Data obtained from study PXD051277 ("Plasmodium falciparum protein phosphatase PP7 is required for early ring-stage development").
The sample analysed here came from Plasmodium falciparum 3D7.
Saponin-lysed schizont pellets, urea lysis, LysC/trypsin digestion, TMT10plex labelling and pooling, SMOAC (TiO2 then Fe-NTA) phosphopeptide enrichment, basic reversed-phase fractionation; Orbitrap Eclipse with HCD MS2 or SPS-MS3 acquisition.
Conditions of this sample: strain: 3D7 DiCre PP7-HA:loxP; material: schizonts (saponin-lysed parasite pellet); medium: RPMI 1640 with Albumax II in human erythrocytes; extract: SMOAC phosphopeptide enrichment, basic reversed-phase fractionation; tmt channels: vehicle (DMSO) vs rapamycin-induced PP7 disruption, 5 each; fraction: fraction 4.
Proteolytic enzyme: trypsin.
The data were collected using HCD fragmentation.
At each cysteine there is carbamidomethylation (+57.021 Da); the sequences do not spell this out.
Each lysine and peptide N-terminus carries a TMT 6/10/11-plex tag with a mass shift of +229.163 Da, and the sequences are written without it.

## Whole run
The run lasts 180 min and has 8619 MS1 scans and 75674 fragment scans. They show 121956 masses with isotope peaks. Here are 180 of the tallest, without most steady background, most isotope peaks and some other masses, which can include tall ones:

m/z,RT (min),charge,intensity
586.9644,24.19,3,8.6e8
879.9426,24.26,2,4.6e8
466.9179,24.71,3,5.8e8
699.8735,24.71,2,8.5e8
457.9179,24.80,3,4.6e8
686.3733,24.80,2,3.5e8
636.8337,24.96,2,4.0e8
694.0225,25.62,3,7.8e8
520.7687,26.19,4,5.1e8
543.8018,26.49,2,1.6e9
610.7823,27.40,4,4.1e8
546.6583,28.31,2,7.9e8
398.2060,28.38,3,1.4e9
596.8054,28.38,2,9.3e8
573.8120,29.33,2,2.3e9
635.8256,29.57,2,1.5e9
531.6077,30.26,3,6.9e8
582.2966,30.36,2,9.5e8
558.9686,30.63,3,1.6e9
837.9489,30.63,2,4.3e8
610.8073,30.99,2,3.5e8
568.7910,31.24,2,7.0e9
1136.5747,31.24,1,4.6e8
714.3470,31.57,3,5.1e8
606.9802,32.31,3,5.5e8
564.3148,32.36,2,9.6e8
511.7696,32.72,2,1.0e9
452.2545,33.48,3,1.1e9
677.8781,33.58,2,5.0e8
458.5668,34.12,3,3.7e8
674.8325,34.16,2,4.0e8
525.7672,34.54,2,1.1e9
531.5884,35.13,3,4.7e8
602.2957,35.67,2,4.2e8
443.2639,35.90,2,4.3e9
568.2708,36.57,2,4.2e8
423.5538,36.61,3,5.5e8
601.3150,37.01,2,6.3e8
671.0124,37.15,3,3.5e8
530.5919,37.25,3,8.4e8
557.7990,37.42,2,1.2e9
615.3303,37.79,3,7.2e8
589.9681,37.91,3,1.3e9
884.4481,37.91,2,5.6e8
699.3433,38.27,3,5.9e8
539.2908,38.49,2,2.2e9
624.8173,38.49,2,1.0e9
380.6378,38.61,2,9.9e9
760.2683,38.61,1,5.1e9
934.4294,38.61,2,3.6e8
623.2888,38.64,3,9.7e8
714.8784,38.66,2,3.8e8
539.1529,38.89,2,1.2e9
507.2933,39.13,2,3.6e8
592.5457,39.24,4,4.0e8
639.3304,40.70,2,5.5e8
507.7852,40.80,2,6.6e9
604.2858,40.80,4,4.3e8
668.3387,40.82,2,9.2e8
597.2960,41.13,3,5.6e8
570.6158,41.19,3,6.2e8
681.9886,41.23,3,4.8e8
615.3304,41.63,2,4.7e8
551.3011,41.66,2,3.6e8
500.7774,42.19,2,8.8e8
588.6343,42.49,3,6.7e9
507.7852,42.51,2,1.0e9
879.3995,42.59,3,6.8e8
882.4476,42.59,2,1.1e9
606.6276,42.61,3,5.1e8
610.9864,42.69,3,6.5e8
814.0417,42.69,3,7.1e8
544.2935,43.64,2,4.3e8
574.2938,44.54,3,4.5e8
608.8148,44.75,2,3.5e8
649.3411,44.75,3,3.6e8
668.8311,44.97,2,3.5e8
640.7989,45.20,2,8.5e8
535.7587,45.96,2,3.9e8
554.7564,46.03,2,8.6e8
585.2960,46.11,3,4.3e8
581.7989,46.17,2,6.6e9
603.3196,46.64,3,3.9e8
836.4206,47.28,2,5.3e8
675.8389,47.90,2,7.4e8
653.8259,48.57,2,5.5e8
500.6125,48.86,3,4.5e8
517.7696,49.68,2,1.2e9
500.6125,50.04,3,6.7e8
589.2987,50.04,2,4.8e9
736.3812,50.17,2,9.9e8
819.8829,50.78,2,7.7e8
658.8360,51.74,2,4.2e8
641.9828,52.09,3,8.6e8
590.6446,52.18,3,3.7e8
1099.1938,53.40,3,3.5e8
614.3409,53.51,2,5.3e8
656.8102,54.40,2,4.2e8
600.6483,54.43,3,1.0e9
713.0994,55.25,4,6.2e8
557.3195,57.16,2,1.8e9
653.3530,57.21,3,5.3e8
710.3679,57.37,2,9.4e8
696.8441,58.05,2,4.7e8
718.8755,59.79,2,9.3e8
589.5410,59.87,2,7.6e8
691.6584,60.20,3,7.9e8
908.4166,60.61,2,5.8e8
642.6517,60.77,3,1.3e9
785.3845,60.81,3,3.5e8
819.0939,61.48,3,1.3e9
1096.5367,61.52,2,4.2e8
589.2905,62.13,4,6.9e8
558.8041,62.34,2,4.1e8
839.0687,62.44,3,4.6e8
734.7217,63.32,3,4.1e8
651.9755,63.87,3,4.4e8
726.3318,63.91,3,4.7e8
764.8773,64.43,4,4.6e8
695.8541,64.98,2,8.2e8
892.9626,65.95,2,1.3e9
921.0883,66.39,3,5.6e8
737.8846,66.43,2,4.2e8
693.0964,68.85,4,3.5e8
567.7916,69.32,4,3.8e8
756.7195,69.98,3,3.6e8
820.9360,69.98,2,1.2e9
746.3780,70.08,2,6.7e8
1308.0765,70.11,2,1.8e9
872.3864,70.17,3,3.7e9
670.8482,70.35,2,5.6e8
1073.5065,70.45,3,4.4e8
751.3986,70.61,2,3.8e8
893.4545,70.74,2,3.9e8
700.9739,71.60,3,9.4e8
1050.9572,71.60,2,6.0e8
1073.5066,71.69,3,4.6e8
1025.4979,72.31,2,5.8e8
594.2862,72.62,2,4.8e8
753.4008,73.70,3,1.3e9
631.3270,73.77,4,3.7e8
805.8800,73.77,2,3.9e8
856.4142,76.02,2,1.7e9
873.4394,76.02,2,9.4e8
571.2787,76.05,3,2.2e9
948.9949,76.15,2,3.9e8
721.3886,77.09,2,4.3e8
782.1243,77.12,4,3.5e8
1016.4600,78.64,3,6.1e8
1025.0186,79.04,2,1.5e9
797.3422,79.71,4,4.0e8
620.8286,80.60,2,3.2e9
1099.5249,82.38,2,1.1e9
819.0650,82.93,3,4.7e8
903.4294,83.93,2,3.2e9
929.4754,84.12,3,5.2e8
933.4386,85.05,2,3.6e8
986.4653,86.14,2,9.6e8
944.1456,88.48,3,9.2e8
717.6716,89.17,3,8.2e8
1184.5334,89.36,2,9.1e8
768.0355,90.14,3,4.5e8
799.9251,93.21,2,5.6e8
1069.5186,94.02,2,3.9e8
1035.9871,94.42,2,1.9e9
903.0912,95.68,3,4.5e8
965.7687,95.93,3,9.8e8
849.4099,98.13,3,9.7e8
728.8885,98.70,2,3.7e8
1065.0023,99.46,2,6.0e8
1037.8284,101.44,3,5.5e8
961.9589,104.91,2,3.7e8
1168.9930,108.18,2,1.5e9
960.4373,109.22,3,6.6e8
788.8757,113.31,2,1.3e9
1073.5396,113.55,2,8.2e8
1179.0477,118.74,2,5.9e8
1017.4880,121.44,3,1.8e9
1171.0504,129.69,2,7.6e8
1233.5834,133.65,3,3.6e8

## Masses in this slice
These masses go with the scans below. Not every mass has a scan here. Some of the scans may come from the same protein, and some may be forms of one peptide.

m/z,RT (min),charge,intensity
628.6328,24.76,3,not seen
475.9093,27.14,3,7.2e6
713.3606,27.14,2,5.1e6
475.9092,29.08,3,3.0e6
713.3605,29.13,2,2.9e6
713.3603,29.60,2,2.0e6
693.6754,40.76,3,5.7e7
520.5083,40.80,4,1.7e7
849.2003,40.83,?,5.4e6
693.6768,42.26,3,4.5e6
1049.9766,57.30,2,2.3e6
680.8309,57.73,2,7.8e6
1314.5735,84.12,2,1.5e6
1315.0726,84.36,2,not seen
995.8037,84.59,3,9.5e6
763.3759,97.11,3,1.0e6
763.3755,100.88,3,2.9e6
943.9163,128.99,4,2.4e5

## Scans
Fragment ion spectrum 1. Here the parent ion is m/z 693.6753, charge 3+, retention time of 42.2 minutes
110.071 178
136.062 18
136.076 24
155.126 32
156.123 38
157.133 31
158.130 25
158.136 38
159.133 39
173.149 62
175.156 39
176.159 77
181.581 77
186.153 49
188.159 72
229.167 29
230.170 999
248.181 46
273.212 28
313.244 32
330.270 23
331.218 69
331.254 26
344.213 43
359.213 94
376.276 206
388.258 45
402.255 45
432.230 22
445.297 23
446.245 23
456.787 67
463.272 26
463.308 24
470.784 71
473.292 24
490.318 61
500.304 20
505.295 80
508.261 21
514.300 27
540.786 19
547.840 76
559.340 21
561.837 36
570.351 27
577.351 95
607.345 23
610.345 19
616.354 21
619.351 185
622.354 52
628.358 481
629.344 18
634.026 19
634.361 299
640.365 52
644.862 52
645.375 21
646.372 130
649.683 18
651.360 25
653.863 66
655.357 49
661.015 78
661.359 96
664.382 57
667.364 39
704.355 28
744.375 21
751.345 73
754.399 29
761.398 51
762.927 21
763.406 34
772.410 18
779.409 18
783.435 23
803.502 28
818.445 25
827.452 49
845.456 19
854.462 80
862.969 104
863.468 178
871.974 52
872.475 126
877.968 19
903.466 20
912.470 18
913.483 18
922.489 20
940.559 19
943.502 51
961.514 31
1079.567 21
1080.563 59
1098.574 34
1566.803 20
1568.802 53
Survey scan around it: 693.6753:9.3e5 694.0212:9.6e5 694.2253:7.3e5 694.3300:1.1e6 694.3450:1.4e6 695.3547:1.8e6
Annotated peaks:
376.276	y1+
490.318	y2+
577.351	y3+
359.213	b1+
446.245	b2+
803.502	b3+
402.255	b3++
940.559	b4+
470.784	b4++
473.292	y2-NH3+
559.340	y3-H2O+
646.372	y4-H3PO4+
761.398	y5-H3PO4+
505.295	b5-H3PO4++
561.837	b6-H3PO4++
619.351	b7-H3PO4++
331.218	a1+
661.015	p-H3PO4+++
110.071	imm(H)
230.170	intact tag
Call: ESKHS(+79.97)LDS(+79.97)SNK (probable, 90%) / ESKHS(+79.97)LDSS(+79.97)NK (unlikely, 5%)
Localization is not certain.

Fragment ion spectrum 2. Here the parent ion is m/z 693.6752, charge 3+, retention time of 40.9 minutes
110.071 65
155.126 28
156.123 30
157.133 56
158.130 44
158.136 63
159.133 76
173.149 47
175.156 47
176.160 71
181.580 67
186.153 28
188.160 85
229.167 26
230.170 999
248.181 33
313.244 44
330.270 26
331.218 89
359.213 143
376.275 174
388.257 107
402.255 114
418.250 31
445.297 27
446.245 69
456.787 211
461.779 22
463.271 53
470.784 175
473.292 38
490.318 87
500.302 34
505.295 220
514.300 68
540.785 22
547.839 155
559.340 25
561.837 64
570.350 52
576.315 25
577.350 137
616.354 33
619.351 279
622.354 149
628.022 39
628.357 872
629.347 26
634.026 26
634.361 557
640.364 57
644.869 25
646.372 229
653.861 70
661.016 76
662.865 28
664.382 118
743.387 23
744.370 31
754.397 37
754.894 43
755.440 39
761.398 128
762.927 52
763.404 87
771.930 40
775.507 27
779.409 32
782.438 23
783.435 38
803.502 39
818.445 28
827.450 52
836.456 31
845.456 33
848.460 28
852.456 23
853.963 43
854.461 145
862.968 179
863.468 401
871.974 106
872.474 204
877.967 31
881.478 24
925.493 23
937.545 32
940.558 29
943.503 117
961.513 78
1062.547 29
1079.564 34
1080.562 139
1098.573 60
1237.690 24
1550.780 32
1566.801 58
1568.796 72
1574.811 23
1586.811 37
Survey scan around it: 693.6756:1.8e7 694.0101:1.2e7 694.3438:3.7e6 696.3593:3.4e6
The same precursor as scan 1. Shared peaks include that scan's b2+, b3+, b3++, b4+, b4++, y1+, y2+ and y3+.
Annotated peaks:
376.275	y1+
490.318	y2+
577.350	y3+
359.213	b1+
446.245	b2+
803.502	b3+
402.255	b3++
940.558	b4+
470.784	b4++
473.292	y2-NH3+
559.340	y3-H2O+
646.372	y4-H3PO4+
761.398	y5-H3PO4+
461.779	b4-H2O++
505.295	b5-H3PO4++
561.837	b6-H3PO4++
1237.690	b7-H3PO4+
619.351	b7-H3PO4++
331.218	a1+
418.250	a2+
775.507	a3+
661.016	p-H3PO4+++
110.071	imm(H)
230.170	intact tag
Call: ESKHS(+79.97)LDS(+79.97)SNK (probable, 85%) / ESKHS(+79.97)LDSS(+79.97)NK (unlikely, 15%)
Localization is not certain.

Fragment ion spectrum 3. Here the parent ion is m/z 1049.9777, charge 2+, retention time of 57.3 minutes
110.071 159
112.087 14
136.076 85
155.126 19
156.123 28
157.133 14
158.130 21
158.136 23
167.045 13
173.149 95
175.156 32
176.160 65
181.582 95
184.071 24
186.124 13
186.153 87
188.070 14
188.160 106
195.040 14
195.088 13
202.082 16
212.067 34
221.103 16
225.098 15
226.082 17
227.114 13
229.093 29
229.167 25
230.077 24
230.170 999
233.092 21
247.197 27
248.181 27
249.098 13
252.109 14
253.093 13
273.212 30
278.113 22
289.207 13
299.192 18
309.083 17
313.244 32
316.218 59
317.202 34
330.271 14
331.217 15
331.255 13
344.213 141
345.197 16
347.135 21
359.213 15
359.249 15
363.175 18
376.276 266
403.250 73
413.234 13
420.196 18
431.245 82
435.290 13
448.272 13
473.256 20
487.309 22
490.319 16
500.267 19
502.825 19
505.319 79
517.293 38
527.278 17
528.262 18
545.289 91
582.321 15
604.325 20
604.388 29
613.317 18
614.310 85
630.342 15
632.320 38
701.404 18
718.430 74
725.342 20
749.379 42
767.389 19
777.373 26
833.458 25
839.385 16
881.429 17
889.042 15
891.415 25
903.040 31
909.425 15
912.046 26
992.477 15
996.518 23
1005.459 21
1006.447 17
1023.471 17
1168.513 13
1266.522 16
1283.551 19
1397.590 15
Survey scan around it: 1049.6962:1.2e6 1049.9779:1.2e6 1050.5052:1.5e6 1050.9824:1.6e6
Annotated peaks:
376.276	y1+
505.319	y2+
604.388	y3+
718.430	y4+
833.458	y5+
996.518	y6+
344.213	b1+
431.245	b2+
545.289	b3+
359.249	y1-NH3+
487.309	y2-H2O+
701.404	y4-NH3+
413.234	b2-H2O+
527.278	b3-H2O+
528.262	b3-NH3+
614.310	b4-H3PO4+
777.373	b5-H3PO4+
891.415	b6-H3PO4+
1005.459	b7-H3PO4+
1168.513	b8-H3PO4+
1283.551	b9-H3PO4+
1397.590	b10-H3PO4+
316.218	a1+
403.250	a2+
517.293	a3+
136.076	imm(Y)
230.170	intact tag
Call: NSNS(+79.97)YNNYDNVEK (probable, 95%)

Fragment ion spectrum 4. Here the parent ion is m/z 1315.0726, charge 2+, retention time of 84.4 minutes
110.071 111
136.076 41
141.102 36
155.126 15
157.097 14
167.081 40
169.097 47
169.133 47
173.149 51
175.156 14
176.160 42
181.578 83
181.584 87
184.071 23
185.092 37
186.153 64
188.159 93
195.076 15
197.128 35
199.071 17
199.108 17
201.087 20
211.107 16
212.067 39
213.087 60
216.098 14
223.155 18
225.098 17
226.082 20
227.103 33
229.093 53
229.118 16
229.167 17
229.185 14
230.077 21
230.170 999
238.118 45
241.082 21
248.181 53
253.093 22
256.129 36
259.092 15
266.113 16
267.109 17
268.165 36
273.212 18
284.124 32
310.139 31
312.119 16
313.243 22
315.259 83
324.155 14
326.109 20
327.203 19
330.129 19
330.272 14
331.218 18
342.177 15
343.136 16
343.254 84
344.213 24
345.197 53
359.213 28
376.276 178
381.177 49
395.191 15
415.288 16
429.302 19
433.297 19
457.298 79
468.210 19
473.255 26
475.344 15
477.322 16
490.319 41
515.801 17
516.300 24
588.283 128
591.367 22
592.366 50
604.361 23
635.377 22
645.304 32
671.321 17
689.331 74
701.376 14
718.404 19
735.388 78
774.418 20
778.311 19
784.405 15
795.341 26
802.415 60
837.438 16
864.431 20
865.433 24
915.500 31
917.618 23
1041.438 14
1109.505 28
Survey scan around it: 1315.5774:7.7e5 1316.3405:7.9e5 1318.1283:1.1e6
Annotated peaks:
376.276	y1+
490.319	y2+
604.361	y3+
718.404	y4+
343.254	b1+
457.298	b2+
735.388	b4+
864.431	b5+
701.376	y4-NH3+
315.259	a1+
429.302	a2+
592.366	a3+
136.076	imm(Y)
230.170	intact tag
865.433	b5+ iso1
Call: LNYDEEDY(+79.97)SDEDINNNK selected as M+1 (possible, 60%) / LNYDEEDYS(+79.97)DEDINNNK selected as M+1 (unlikely, 25%)
Localization is not certain.

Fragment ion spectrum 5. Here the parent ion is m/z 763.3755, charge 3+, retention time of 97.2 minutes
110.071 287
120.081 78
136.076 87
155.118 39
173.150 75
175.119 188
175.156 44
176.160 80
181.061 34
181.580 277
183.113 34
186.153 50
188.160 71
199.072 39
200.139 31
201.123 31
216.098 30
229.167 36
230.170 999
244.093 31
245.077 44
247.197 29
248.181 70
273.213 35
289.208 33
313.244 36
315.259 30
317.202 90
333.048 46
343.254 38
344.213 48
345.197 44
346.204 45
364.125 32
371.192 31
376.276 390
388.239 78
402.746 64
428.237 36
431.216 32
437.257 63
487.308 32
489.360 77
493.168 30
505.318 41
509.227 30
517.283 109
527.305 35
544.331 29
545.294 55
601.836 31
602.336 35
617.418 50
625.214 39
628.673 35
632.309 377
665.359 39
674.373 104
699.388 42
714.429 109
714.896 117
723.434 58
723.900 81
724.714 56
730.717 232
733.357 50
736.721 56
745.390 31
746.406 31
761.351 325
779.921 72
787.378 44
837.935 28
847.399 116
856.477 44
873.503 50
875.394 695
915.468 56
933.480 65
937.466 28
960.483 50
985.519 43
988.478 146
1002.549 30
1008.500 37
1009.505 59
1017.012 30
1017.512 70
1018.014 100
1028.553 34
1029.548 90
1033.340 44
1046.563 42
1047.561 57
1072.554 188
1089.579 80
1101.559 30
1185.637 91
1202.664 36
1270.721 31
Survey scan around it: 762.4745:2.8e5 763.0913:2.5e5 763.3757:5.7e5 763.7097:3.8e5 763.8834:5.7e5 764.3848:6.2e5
Annotated peaks:
175.119	y1+
544.331	y4+
346.204	y5++
402.746	y6++
317.202	b1+
388.239	b2+
517.283	b3+
632.309	b4+
761.351	b5+
875.394	b6+
988.478	b7+
1101.559	b8+
428.237	y3-NH3+
527.305	y4-NH3+
674.373	y5-NH3+
873.503	y7-H3PO4+
437.257	y7-H3PO4++
1002.549	y8-H3PO4+
1089.579	y9-H3PO4+
545.294	y9-H3PO4++
1202.664	y10-H3PO4+
601.836	y10-H3PO4++
779.921	y13-H3PO4++
937.466	y16-H3PO4++
289.208	a1+
733.357	a5+
847.399	a6+
960.483	a7+
730.717	p-H3PO4+++
120.081	imm(F)
230.170	intact tag
602.336	y10-H3PO4++ iso1
Call: SAEDENILSES(+79.97)IFVNRR (probable, 95%)

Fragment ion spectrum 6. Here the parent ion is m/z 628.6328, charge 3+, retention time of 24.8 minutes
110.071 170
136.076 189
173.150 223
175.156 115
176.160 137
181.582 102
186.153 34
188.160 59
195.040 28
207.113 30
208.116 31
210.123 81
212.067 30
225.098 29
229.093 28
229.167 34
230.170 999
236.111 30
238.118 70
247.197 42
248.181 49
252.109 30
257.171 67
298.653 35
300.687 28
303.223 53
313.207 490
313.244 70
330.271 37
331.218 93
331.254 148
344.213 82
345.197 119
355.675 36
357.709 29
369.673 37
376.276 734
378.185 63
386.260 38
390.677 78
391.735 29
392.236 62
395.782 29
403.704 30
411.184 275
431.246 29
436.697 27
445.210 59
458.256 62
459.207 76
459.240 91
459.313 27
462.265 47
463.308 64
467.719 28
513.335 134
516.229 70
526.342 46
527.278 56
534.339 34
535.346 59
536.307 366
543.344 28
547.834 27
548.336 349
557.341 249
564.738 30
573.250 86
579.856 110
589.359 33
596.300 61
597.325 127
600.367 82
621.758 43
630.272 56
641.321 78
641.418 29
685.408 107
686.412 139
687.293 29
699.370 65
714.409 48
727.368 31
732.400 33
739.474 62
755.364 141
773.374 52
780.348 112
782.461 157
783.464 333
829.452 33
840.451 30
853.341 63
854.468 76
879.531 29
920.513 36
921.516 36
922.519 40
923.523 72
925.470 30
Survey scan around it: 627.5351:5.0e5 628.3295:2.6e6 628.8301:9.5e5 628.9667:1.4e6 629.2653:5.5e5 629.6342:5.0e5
Annotated peaks:
376.276	y1+
513.335	y2+
257.171	y2++
600.367	y3+
300.687	y3++
714.409	y4+
357.709	y4++
344.213	b1+
458.256	b2+
853.341	b5+
854.468	y6-CH4SO+
527.278	b3-H3PO4+
641.321	b4-H3PO4+
755.364	b5-H3PO4+
925.470	b7-H3PO4+
110.071	imm(H)
230.170	intact tag
Call: NNS(+79.97)NNIGM(+15.99)NSHK (confident, 99%)

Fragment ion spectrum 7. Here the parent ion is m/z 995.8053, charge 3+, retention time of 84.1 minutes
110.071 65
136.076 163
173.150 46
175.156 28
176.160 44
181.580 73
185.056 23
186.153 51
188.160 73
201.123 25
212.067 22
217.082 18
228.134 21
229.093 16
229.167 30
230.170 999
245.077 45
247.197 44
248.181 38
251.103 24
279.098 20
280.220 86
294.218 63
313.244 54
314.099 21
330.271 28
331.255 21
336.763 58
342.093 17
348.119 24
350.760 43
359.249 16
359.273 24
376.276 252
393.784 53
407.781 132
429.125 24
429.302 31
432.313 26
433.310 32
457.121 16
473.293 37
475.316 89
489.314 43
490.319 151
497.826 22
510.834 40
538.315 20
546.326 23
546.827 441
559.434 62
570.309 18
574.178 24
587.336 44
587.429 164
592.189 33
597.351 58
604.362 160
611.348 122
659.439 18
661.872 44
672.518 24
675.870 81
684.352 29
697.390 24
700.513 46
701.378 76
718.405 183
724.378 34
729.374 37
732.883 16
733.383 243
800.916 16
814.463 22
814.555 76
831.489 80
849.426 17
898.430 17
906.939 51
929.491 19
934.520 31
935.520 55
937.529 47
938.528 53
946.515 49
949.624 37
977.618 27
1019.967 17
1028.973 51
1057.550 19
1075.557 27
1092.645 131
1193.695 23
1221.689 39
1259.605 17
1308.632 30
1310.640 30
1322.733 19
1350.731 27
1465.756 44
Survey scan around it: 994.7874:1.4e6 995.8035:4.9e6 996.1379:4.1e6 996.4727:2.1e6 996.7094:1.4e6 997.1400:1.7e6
Annotated peaks:
376.276	y1+
490.319	y2+
604.362	y3+
718.405	y4+
831.489	y5+
946.515	y6+
1075.557	y7+
587.429	b1+
294.218	b1++
700.513	b2+
350.760	b2++
814.555	b3+
407.781	b3++
977.618	b4+
489.314	b4++
1092.645	b5+
546.827	b5++
1221.689	b6+
611.348	b6++
1350.731	b7+
675.870	b7++
1465.756	b8+
733.383	b8++
359.249	y1-NH3+
473.293	y2-NH3+
587.336	y3-NH3+
701.378	y4-NH3+
814.463	y5-NH3+
929.491	y6-NH3+
1057.550	y7-H2O+
1259.605	y9-H3PO4+
538.315	b5-NH3++
724.378	b8-H2O++
849.426	b10-H3PO4++
906.939	b11-H3PO4++
1028.973	b13-H3PO4++
559.434	a1+
672.518	a2+
949.624	a4+
1193.695	a6+
1322.733	a7+
217.082	internal DE-CO
228.134	internal LN
229.093	internal NN
245.077	internal DE
251.103	internal YD-CO
279.098	internal YD
136.076	imm(Y)
230.170	intact tag
Call: KLNYDEEDYS(+79.97)DEDINNNK (confident, 99%)

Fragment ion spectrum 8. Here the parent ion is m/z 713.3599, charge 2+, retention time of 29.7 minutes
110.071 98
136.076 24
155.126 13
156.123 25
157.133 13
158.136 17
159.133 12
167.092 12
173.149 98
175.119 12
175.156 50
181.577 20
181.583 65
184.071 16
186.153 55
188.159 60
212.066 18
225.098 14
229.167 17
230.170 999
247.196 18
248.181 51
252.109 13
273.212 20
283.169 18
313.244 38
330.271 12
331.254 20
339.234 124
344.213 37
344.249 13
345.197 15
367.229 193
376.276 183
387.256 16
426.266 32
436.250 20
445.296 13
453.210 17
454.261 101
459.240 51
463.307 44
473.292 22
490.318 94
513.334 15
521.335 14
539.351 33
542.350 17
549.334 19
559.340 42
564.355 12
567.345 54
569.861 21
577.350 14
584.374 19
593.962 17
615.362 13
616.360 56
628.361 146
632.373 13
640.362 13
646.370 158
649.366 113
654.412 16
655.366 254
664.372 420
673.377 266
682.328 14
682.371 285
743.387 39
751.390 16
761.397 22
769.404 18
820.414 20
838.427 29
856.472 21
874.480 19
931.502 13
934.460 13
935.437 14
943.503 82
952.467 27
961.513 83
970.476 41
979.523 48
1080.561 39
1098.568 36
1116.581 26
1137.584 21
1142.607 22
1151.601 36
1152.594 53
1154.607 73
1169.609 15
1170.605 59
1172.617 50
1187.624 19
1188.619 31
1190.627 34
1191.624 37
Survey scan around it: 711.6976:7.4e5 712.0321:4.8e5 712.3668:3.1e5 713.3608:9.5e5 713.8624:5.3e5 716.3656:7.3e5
Annotated peaks:
376.276	y1+
490.318	y2+
367.229	b1+
454.261	b2+
567.345	b3+
682.371	b4+
769.404	b5+
473.292	y2-NH3+
559.340	y3-H3PO4+
646.370	y4-H3PO4+
761.397	y5-H3PO4+
874.480	y6-H3PO4+
961.513	y7-H3PO4+
436.250	b2-H2O+
549.334	b3-H2O+
751.390	b5-H2O+
838.427	b6-H3PO4+
952.467	b7-H3PO4+
339.234	a1+
426.266	a2+
539.351	a3+
664.372	p-H3PO4++
110.071	imm(H)
230.170	intact tag
Call: HSLDSS(+79.97)NK (likely, 80%) / HSLDS(+79.97)SNK (unlikely, 20%)
Localization is not certain.

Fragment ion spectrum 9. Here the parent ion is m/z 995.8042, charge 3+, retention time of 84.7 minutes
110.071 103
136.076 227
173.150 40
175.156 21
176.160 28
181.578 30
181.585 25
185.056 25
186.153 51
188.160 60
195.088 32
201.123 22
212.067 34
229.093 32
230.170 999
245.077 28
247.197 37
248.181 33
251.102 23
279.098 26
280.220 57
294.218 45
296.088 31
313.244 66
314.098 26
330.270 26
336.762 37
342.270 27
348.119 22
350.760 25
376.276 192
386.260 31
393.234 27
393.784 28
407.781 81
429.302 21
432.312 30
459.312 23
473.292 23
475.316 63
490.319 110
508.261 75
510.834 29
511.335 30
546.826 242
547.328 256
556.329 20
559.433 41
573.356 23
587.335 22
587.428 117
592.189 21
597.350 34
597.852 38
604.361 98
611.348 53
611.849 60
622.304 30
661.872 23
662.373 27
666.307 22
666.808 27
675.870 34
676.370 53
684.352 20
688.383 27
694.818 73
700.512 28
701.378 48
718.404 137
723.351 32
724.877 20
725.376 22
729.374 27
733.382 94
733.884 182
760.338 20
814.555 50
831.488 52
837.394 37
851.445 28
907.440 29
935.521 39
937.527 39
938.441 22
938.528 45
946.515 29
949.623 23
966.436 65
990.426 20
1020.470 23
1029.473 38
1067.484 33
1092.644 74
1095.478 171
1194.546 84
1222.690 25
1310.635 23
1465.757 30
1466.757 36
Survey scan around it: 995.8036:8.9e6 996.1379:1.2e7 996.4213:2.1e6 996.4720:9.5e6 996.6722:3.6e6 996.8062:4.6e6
Same precursor as scan 7. A modification may sit on another residue here, which would move the fragments between the two sites. Shared peaks include that scan's b8+, b8++, y1+, y2+, y3+, y4+, y5+ and y6+.
Annotated peaks:
376.276	y1+
490.319	y2+
604.361	y3+
718.404	y4+
831.488	y5+
946.515	y6+
587.428	b1+
294.218	b1++
700.512	b2+
350.760	b2++
814.555	b3+
407.781	b3++
1092.644	b5+
546.826	b5++
611.348	b6++
675.870	b7++
1465.757	b8+
733.382	b8++
473.292	y2-NH3+
587.335	y3-NH3+
701.378	y4-NH3+
559.433	a1+
136.076	imm(Y)
230.170	intact tag
547.328	b5++ iso1
611.849	b6++ iso1
676.370	b7++ iso1
1466.757	b8+ iso1
Call: KLNYDEEDY(+79.97)SDEDINNNK (possible, 60%) / KLNYDEEDYS(+79.97)DEDINNNK (possible, 40%)
Localization is not certain.

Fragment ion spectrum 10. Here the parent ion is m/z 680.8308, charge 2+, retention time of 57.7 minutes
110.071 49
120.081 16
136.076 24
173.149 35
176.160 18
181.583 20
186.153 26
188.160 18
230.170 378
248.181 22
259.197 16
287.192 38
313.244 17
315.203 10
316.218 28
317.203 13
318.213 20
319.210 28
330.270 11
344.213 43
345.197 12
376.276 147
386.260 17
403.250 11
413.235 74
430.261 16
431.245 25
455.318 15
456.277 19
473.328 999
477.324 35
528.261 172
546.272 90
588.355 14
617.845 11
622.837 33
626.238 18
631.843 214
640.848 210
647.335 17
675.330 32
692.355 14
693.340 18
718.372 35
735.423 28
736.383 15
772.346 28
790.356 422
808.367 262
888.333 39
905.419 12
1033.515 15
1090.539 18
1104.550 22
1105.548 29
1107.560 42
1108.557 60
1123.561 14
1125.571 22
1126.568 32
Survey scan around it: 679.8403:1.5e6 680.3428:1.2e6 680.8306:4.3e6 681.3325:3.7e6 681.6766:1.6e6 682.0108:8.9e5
Annotated peaks:
376.276	y1+
473.328	y2+
588.355	y3+
735.423	y4+
287.192	b1+
344.213	b2+
626.238	b4+
888.333	b6+
455.318	y2-H2O+
413.235	b3-H3PO4+
528.261	b4-H3PO4+
675.330	b5-H3PO4+
790.356	b6-H3PO4+
259.197	a1+
316.218	a2+
631.843	p-H3PO4++
120.081	imm(F)
230.170	intact tag
Call: GGS(+79.97)DFDPK (confident, 99%)

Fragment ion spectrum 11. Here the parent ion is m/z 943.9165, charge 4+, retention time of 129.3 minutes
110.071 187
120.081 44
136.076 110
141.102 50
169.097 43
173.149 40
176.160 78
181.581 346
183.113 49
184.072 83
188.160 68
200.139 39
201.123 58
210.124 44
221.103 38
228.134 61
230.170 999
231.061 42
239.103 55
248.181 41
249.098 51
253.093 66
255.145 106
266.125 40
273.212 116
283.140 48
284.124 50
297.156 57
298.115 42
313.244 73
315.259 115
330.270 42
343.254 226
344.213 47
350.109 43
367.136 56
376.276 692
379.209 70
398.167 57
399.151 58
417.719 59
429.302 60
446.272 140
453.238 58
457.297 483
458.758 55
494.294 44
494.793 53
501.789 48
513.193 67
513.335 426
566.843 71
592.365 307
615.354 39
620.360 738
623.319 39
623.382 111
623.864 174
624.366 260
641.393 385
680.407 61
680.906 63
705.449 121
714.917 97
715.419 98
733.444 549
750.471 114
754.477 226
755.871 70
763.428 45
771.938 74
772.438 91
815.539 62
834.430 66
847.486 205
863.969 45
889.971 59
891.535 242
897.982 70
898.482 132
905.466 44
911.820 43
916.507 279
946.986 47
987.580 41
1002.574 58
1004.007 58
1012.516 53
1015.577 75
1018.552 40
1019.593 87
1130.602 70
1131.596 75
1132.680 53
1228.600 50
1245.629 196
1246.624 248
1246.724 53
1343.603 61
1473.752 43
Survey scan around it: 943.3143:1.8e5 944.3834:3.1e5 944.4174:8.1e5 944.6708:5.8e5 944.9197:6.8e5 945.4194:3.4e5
Annotated peaks: no assignments
Call: not identified

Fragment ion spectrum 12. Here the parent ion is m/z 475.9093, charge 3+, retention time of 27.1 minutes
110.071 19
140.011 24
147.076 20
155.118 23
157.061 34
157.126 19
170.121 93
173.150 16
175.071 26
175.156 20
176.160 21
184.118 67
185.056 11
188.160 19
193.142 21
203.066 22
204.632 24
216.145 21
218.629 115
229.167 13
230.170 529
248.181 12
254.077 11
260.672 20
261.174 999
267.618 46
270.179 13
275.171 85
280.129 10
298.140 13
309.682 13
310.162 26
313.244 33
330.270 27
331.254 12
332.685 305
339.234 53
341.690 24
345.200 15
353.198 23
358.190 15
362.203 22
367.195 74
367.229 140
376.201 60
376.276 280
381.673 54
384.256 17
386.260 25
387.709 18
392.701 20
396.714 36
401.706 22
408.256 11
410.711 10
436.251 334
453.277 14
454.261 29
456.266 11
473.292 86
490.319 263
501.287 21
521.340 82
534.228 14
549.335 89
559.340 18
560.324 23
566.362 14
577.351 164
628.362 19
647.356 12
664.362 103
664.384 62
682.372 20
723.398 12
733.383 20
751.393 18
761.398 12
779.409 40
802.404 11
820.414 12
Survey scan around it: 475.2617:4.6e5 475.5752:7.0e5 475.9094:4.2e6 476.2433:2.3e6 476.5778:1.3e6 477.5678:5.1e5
Against scan 2, this peptide measures about 653.30 Da lighter. Shared peaks include that scan's y1+, y2+ and y3+.
Annotated peaks:
376.276	y1+
490.319	y2+
577.351	y3+
664.384	y4+
779.409	y5+
367.229	b1+
184.118	b1++
534.228	b2+
267.618	b2++
381.673	b4++
473.292	y2-NH3+
559.340	y3-H2O+
560.324	y3-NH3+
647.356	y4-NH3+
761.398	y5-H2O+
436.251	b2-H3PO4+
218.629	b2-H3PO4++
549.335	b3-H3PO4+
275.171	b3-H3PO4++
664.362	b4-H3PO4+
332.685	b4-H3PO4++
751.393	b5-H3PO4+
376.201	b5-H3PO4++
339.234	a1+
147.076	internal SS-CO
157.061	internal SS-H2O
175.071	internal SS
185.056	internal DS-H2O
203.066	internal DS
110.071	imm(H)
230.170	intact tag
Call: HS(+79.97)LDSSNK (confident, 99%)

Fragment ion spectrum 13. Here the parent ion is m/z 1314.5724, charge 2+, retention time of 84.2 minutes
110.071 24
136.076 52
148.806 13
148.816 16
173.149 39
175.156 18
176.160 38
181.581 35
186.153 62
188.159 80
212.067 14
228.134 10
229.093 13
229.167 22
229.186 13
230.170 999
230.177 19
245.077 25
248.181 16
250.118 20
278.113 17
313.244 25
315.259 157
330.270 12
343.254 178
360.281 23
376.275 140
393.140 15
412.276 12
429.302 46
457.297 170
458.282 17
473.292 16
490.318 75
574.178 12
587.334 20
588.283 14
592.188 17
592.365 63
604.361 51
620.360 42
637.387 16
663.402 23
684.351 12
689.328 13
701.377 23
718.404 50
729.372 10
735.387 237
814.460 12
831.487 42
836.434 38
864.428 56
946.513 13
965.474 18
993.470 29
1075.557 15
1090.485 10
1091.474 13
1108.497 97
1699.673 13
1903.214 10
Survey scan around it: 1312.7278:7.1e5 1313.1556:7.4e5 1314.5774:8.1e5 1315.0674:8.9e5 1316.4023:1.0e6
Against scan 7, the neutral mass is about 357.26 Da lighter. Recurring here: scan 7's y1+, y2+, y3+, y4+, y5+, y6+ and y7+. Moved by the same mass: scan 7's b2+ to 343.254 (b1+ here), b3+ to 457.297 (b2+ here), b4+ to 620.360 (b3+ here), b5+ to 735.387 (b4+ here), b6+ to 864.428 (b5+ here).
Annotated peaks:
376.275	y1+
490.318	y2+
604.361	y3+
718.404	y4+
831.487	y5+
946.513	y6+
1075.557	y7+
343.254	b1+
457.297	b2+
620.360	b3+
735.387	b4+
864.428	b5+
993.470	b6+
1108.497	b7+
473.292	y2-NH3+
587.334	y3-NH3+
701.377	y4-NH3+
814.460	y5-NH3+
1090.485	b7-H2O+
1091.474	b7-NH3+
1699.673	b12-H3PO4+
315.259	a1+
429.302	a2+
592.365	a3+
836.434	a5+
965.474	a6+
228.134	internal IN
229.093	internal NN
245.077	internal DE
250.118	internal NY-CO
278.113	internal NY
393.140	internal NYD
136.076	imm(Y)
230.170	intact tag
Call: LNYDEEDYS(+79.97)DEDINNNK (probable, 90%) / LNYDEEDY(+79.97)SDEDINNNK (unlikely, 5%)
Localization is not certain.

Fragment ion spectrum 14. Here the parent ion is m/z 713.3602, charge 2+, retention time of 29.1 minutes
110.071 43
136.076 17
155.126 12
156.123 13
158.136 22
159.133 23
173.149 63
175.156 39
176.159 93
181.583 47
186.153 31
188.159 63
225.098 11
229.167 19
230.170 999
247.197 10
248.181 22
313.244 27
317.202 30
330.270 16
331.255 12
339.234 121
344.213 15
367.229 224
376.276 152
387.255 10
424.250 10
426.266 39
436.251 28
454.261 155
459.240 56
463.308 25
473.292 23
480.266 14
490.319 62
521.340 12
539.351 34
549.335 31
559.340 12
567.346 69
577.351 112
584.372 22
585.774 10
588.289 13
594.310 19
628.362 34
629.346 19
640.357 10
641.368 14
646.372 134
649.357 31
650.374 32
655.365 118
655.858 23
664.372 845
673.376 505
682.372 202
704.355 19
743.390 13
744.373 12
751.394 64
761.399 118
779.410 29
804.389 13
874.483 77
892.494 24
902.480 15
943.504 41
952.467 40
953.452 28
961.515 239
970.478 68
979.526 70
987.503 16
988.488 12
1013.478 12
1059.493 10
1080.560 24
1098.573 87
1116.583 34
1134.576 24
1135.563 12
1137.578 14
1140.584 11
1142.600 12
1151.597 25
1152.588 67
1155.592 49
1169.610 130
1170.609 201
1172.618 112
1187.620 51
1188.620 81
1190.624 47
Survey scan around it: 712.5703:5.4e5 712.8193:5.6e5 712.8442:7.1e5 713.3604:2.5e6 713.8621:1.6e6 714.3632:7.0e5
Same neutral mass as scan 12, at another charge, but 2 min later. A modification may sit on another residue here, which would move the fragments between the two sites. Recurring here: that scan's b1+, y1+, y2+ and y3+.
Annotated peaks:
376.276	y1+
490.319	y2+
577.351	y3+
1059.493	y7+
367.229	b1+
454.261	b2+
567.346	b3+
682.372	b4+
473.292	y2-NH3+
559.340	y3-H2O+
646.372	y4-H3PO4+
761.399	y5-H3PO4+
874.483	y6-H3PO4+
961.515	y7-H3PO4+
436.251	b2-H2O+
549.335	b3-H2O+
751.394	b5-H3PO4+
952.467	b7-H3PO4+
339.234	a1+
426.266	a2+
539.351	a3+
664.372	p-H3PO4++
704.355	p-H2O++
110.071	imm(H)
230.170	intact tag
Call: HSLDS(+79.97)SNK (probable, 95%)

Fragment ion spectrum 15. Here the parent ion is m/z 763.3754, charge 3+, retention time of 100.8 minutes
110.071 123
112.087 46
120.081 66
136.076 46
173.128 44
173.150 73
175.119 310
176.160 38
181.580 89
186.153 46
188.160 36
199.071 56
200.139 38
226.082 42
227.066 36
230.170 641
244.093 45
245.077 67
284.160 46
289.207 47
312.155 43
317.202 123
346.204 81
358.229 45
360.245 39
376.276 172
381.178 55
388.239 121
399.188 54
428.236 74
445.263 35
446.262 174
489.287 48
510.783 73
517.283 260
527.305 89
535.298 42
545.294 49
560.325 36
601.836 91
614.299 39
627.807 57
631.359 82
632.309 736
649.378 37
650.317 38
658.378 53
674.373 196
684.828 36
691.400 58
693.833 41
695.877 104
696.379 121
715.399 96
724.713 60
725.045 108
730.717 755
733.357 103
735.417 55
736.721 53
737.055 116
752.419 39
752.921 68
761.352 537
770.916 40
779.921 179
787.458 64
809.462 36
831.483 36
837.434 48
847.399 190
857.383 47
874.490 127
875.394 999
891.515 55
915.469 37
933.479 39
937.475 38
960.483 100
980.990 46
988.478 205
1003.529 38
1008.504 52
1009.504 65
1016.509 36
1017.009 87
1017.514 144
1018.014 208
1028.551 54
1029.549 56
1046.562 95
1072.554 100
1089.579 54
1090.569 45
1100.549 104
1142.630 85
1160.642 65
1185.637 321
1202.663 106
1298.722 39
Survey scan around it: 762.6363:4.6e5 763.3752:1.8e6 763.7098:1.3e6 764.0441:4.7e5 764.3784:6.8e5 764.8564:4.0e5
The same precursor as scan 5, but 4 min later. A modification may sit on another residue here, which would move the fragments between the two sites. Shared peaks include scan 5's b2+, b3+, b4+, b5+, b6+, b7+, y1+ and y5++.
Annotated peaks:
175.119	y1+
445.263	y3+
691.400	y5+
346.204	y5++
891.515	y7+
446.262	y7++
510.783	y8++
317.202	b1+
388.239	b2+
517.283	b3+
632.309	b4+
761.352	b5+
875.394	b6+
988.478	b7+
428.236	y3-NH3+
527.305	y4-NH3+
674.373	y5-NH3+
787.458	y6-NH3+
874.490	y7-NH3+
1003.529	y8-NH3+
1089.579	y9-H3PO4+
545.294	y9-H3PO4++
1202.663	y10-H3PO4+
601.836	y10-H3PO4++
658.378	y11-H3PO4++
715.399	y12-H3PO4++
779.921	y13-H3PO4++
837.434	y14-H3PO4++
937.475	y16-H3PO4++
614.299	b4-H2O+
857.383	b6-H2O+
289.207	a1+
360.245	a2+
489.287	a3+
733.357	a5+
847.399	a6+
960.483	a7+
730.717	p-H3PO4+++
226.082	internal EN-H2O
227.066	internal ED-H2O
244.093	internal EN
245.077	internal ED
112.087	imm(R-NH3)
120.081	imm(F)
230.170	intact tag
Call: SAEDENILS(+79.97)ESIFVNRR (confident, 99%)

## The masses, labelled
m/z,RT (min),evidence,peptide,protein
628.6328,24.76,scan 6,NNS(+79.97)NNIGM(+15.99)NSHK,Uncharacterized protein (Q8II04)
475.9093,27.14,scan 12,HS(+79.97)LDSSNK,"Zinc finger protein, putative (A0A5K1K928)"
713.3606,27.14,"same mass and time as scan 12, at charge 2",HS(+79.97)LDSSNK,"Zinc finger protein, putative (A0A5K1K928)"
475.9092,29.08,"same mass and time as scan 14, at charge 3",HSLDS(+79.97)SNK,"Zinc finger protein, putative (A0A5K1K928)"
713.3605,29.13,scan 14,HSLDS(+79.97)SNK,"Zinc finger protein, putative (A0A5K1K928)"
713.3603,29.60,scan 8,HSLDSS(+79.97)NK (site uncertain),"Zinc finger protein, putative (A0A5K1K928)"
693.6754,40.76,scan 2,ESKHS(+79.97)LDS(+79.97)SNK (site uncertain),"Zinc finger protein, putative (A0A5K1K928)"
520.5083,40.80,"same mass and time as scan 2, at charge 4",ESKHS(+79.97)LDS(+79.97)SNK (site uncertain),"Zinc finger protein, putative (A0A5K1K928)"
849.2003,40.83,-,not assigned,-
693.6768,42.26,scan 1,ESKHS(+79.97)LDS(+79.97)SNK (site uncertain),"Zinc finger protein, putative (A0A5K1K928)"
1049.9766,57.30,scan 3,NSNS(+79.97)YNNYDNVEK,Uncharacterized protein (Q8II04)
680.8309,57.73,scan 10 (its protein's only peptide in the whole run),GGS(+79.97)DFDPK,Glutamate dehydrogenase (Q8ILF7) (rests on one peptide)
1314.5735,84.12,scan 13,LNYDEEDYS(+79.97)DEDINNNK (site uncertain),"U3 small nucleolar RNA-interacting protein 2, putative (Q8I5F1)"
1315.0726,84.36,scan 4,LNYDEEDY(+79.97)SDEDINNNK selected as M+1 (site uncertain),"U3 small nucleolar RNA-interacting protein 2, putative (Q8I5F1)"
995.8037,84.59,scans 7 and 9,KLNYDEEDYS(+79.97)DEDINNNK,"U3 small nucleolar RNA-interacting protein 2, putative (Q8I5F1)"
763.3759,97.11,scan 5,SAEDENILSES(+79.97)IFVNRR,Uncharacterized protein (Q8II04)
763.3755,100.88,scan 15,SAEDENILS(+79.97)ESIFVNRR,Uncharacterized protein (Q8II04)
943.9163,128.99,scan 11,not assigned,-

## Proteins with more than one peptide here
- Scans 1, 2, 8, 12 and 14: 2 peptides of Zinc finger protein, putative (PF3D7_1317400, A0A5K1K928). These scans cover residues 157-167 of its 205 residues.
- Scans 3, 5, 6 and 15: 3 peptides of Uncharacterized protein (PF3D7_1136000, Q8II04). These scans cover residues 363-374, 2906-2922 and 3098-3110 of its 3468 residues.
- Scans 4, 7, 9 and 13: 2 peptides of U3 small nucleolar RNA-interacting protein 2, putative (PF3D7_1226700, Q8I5F1). These scans cover residues 56-73 of its 636 residues.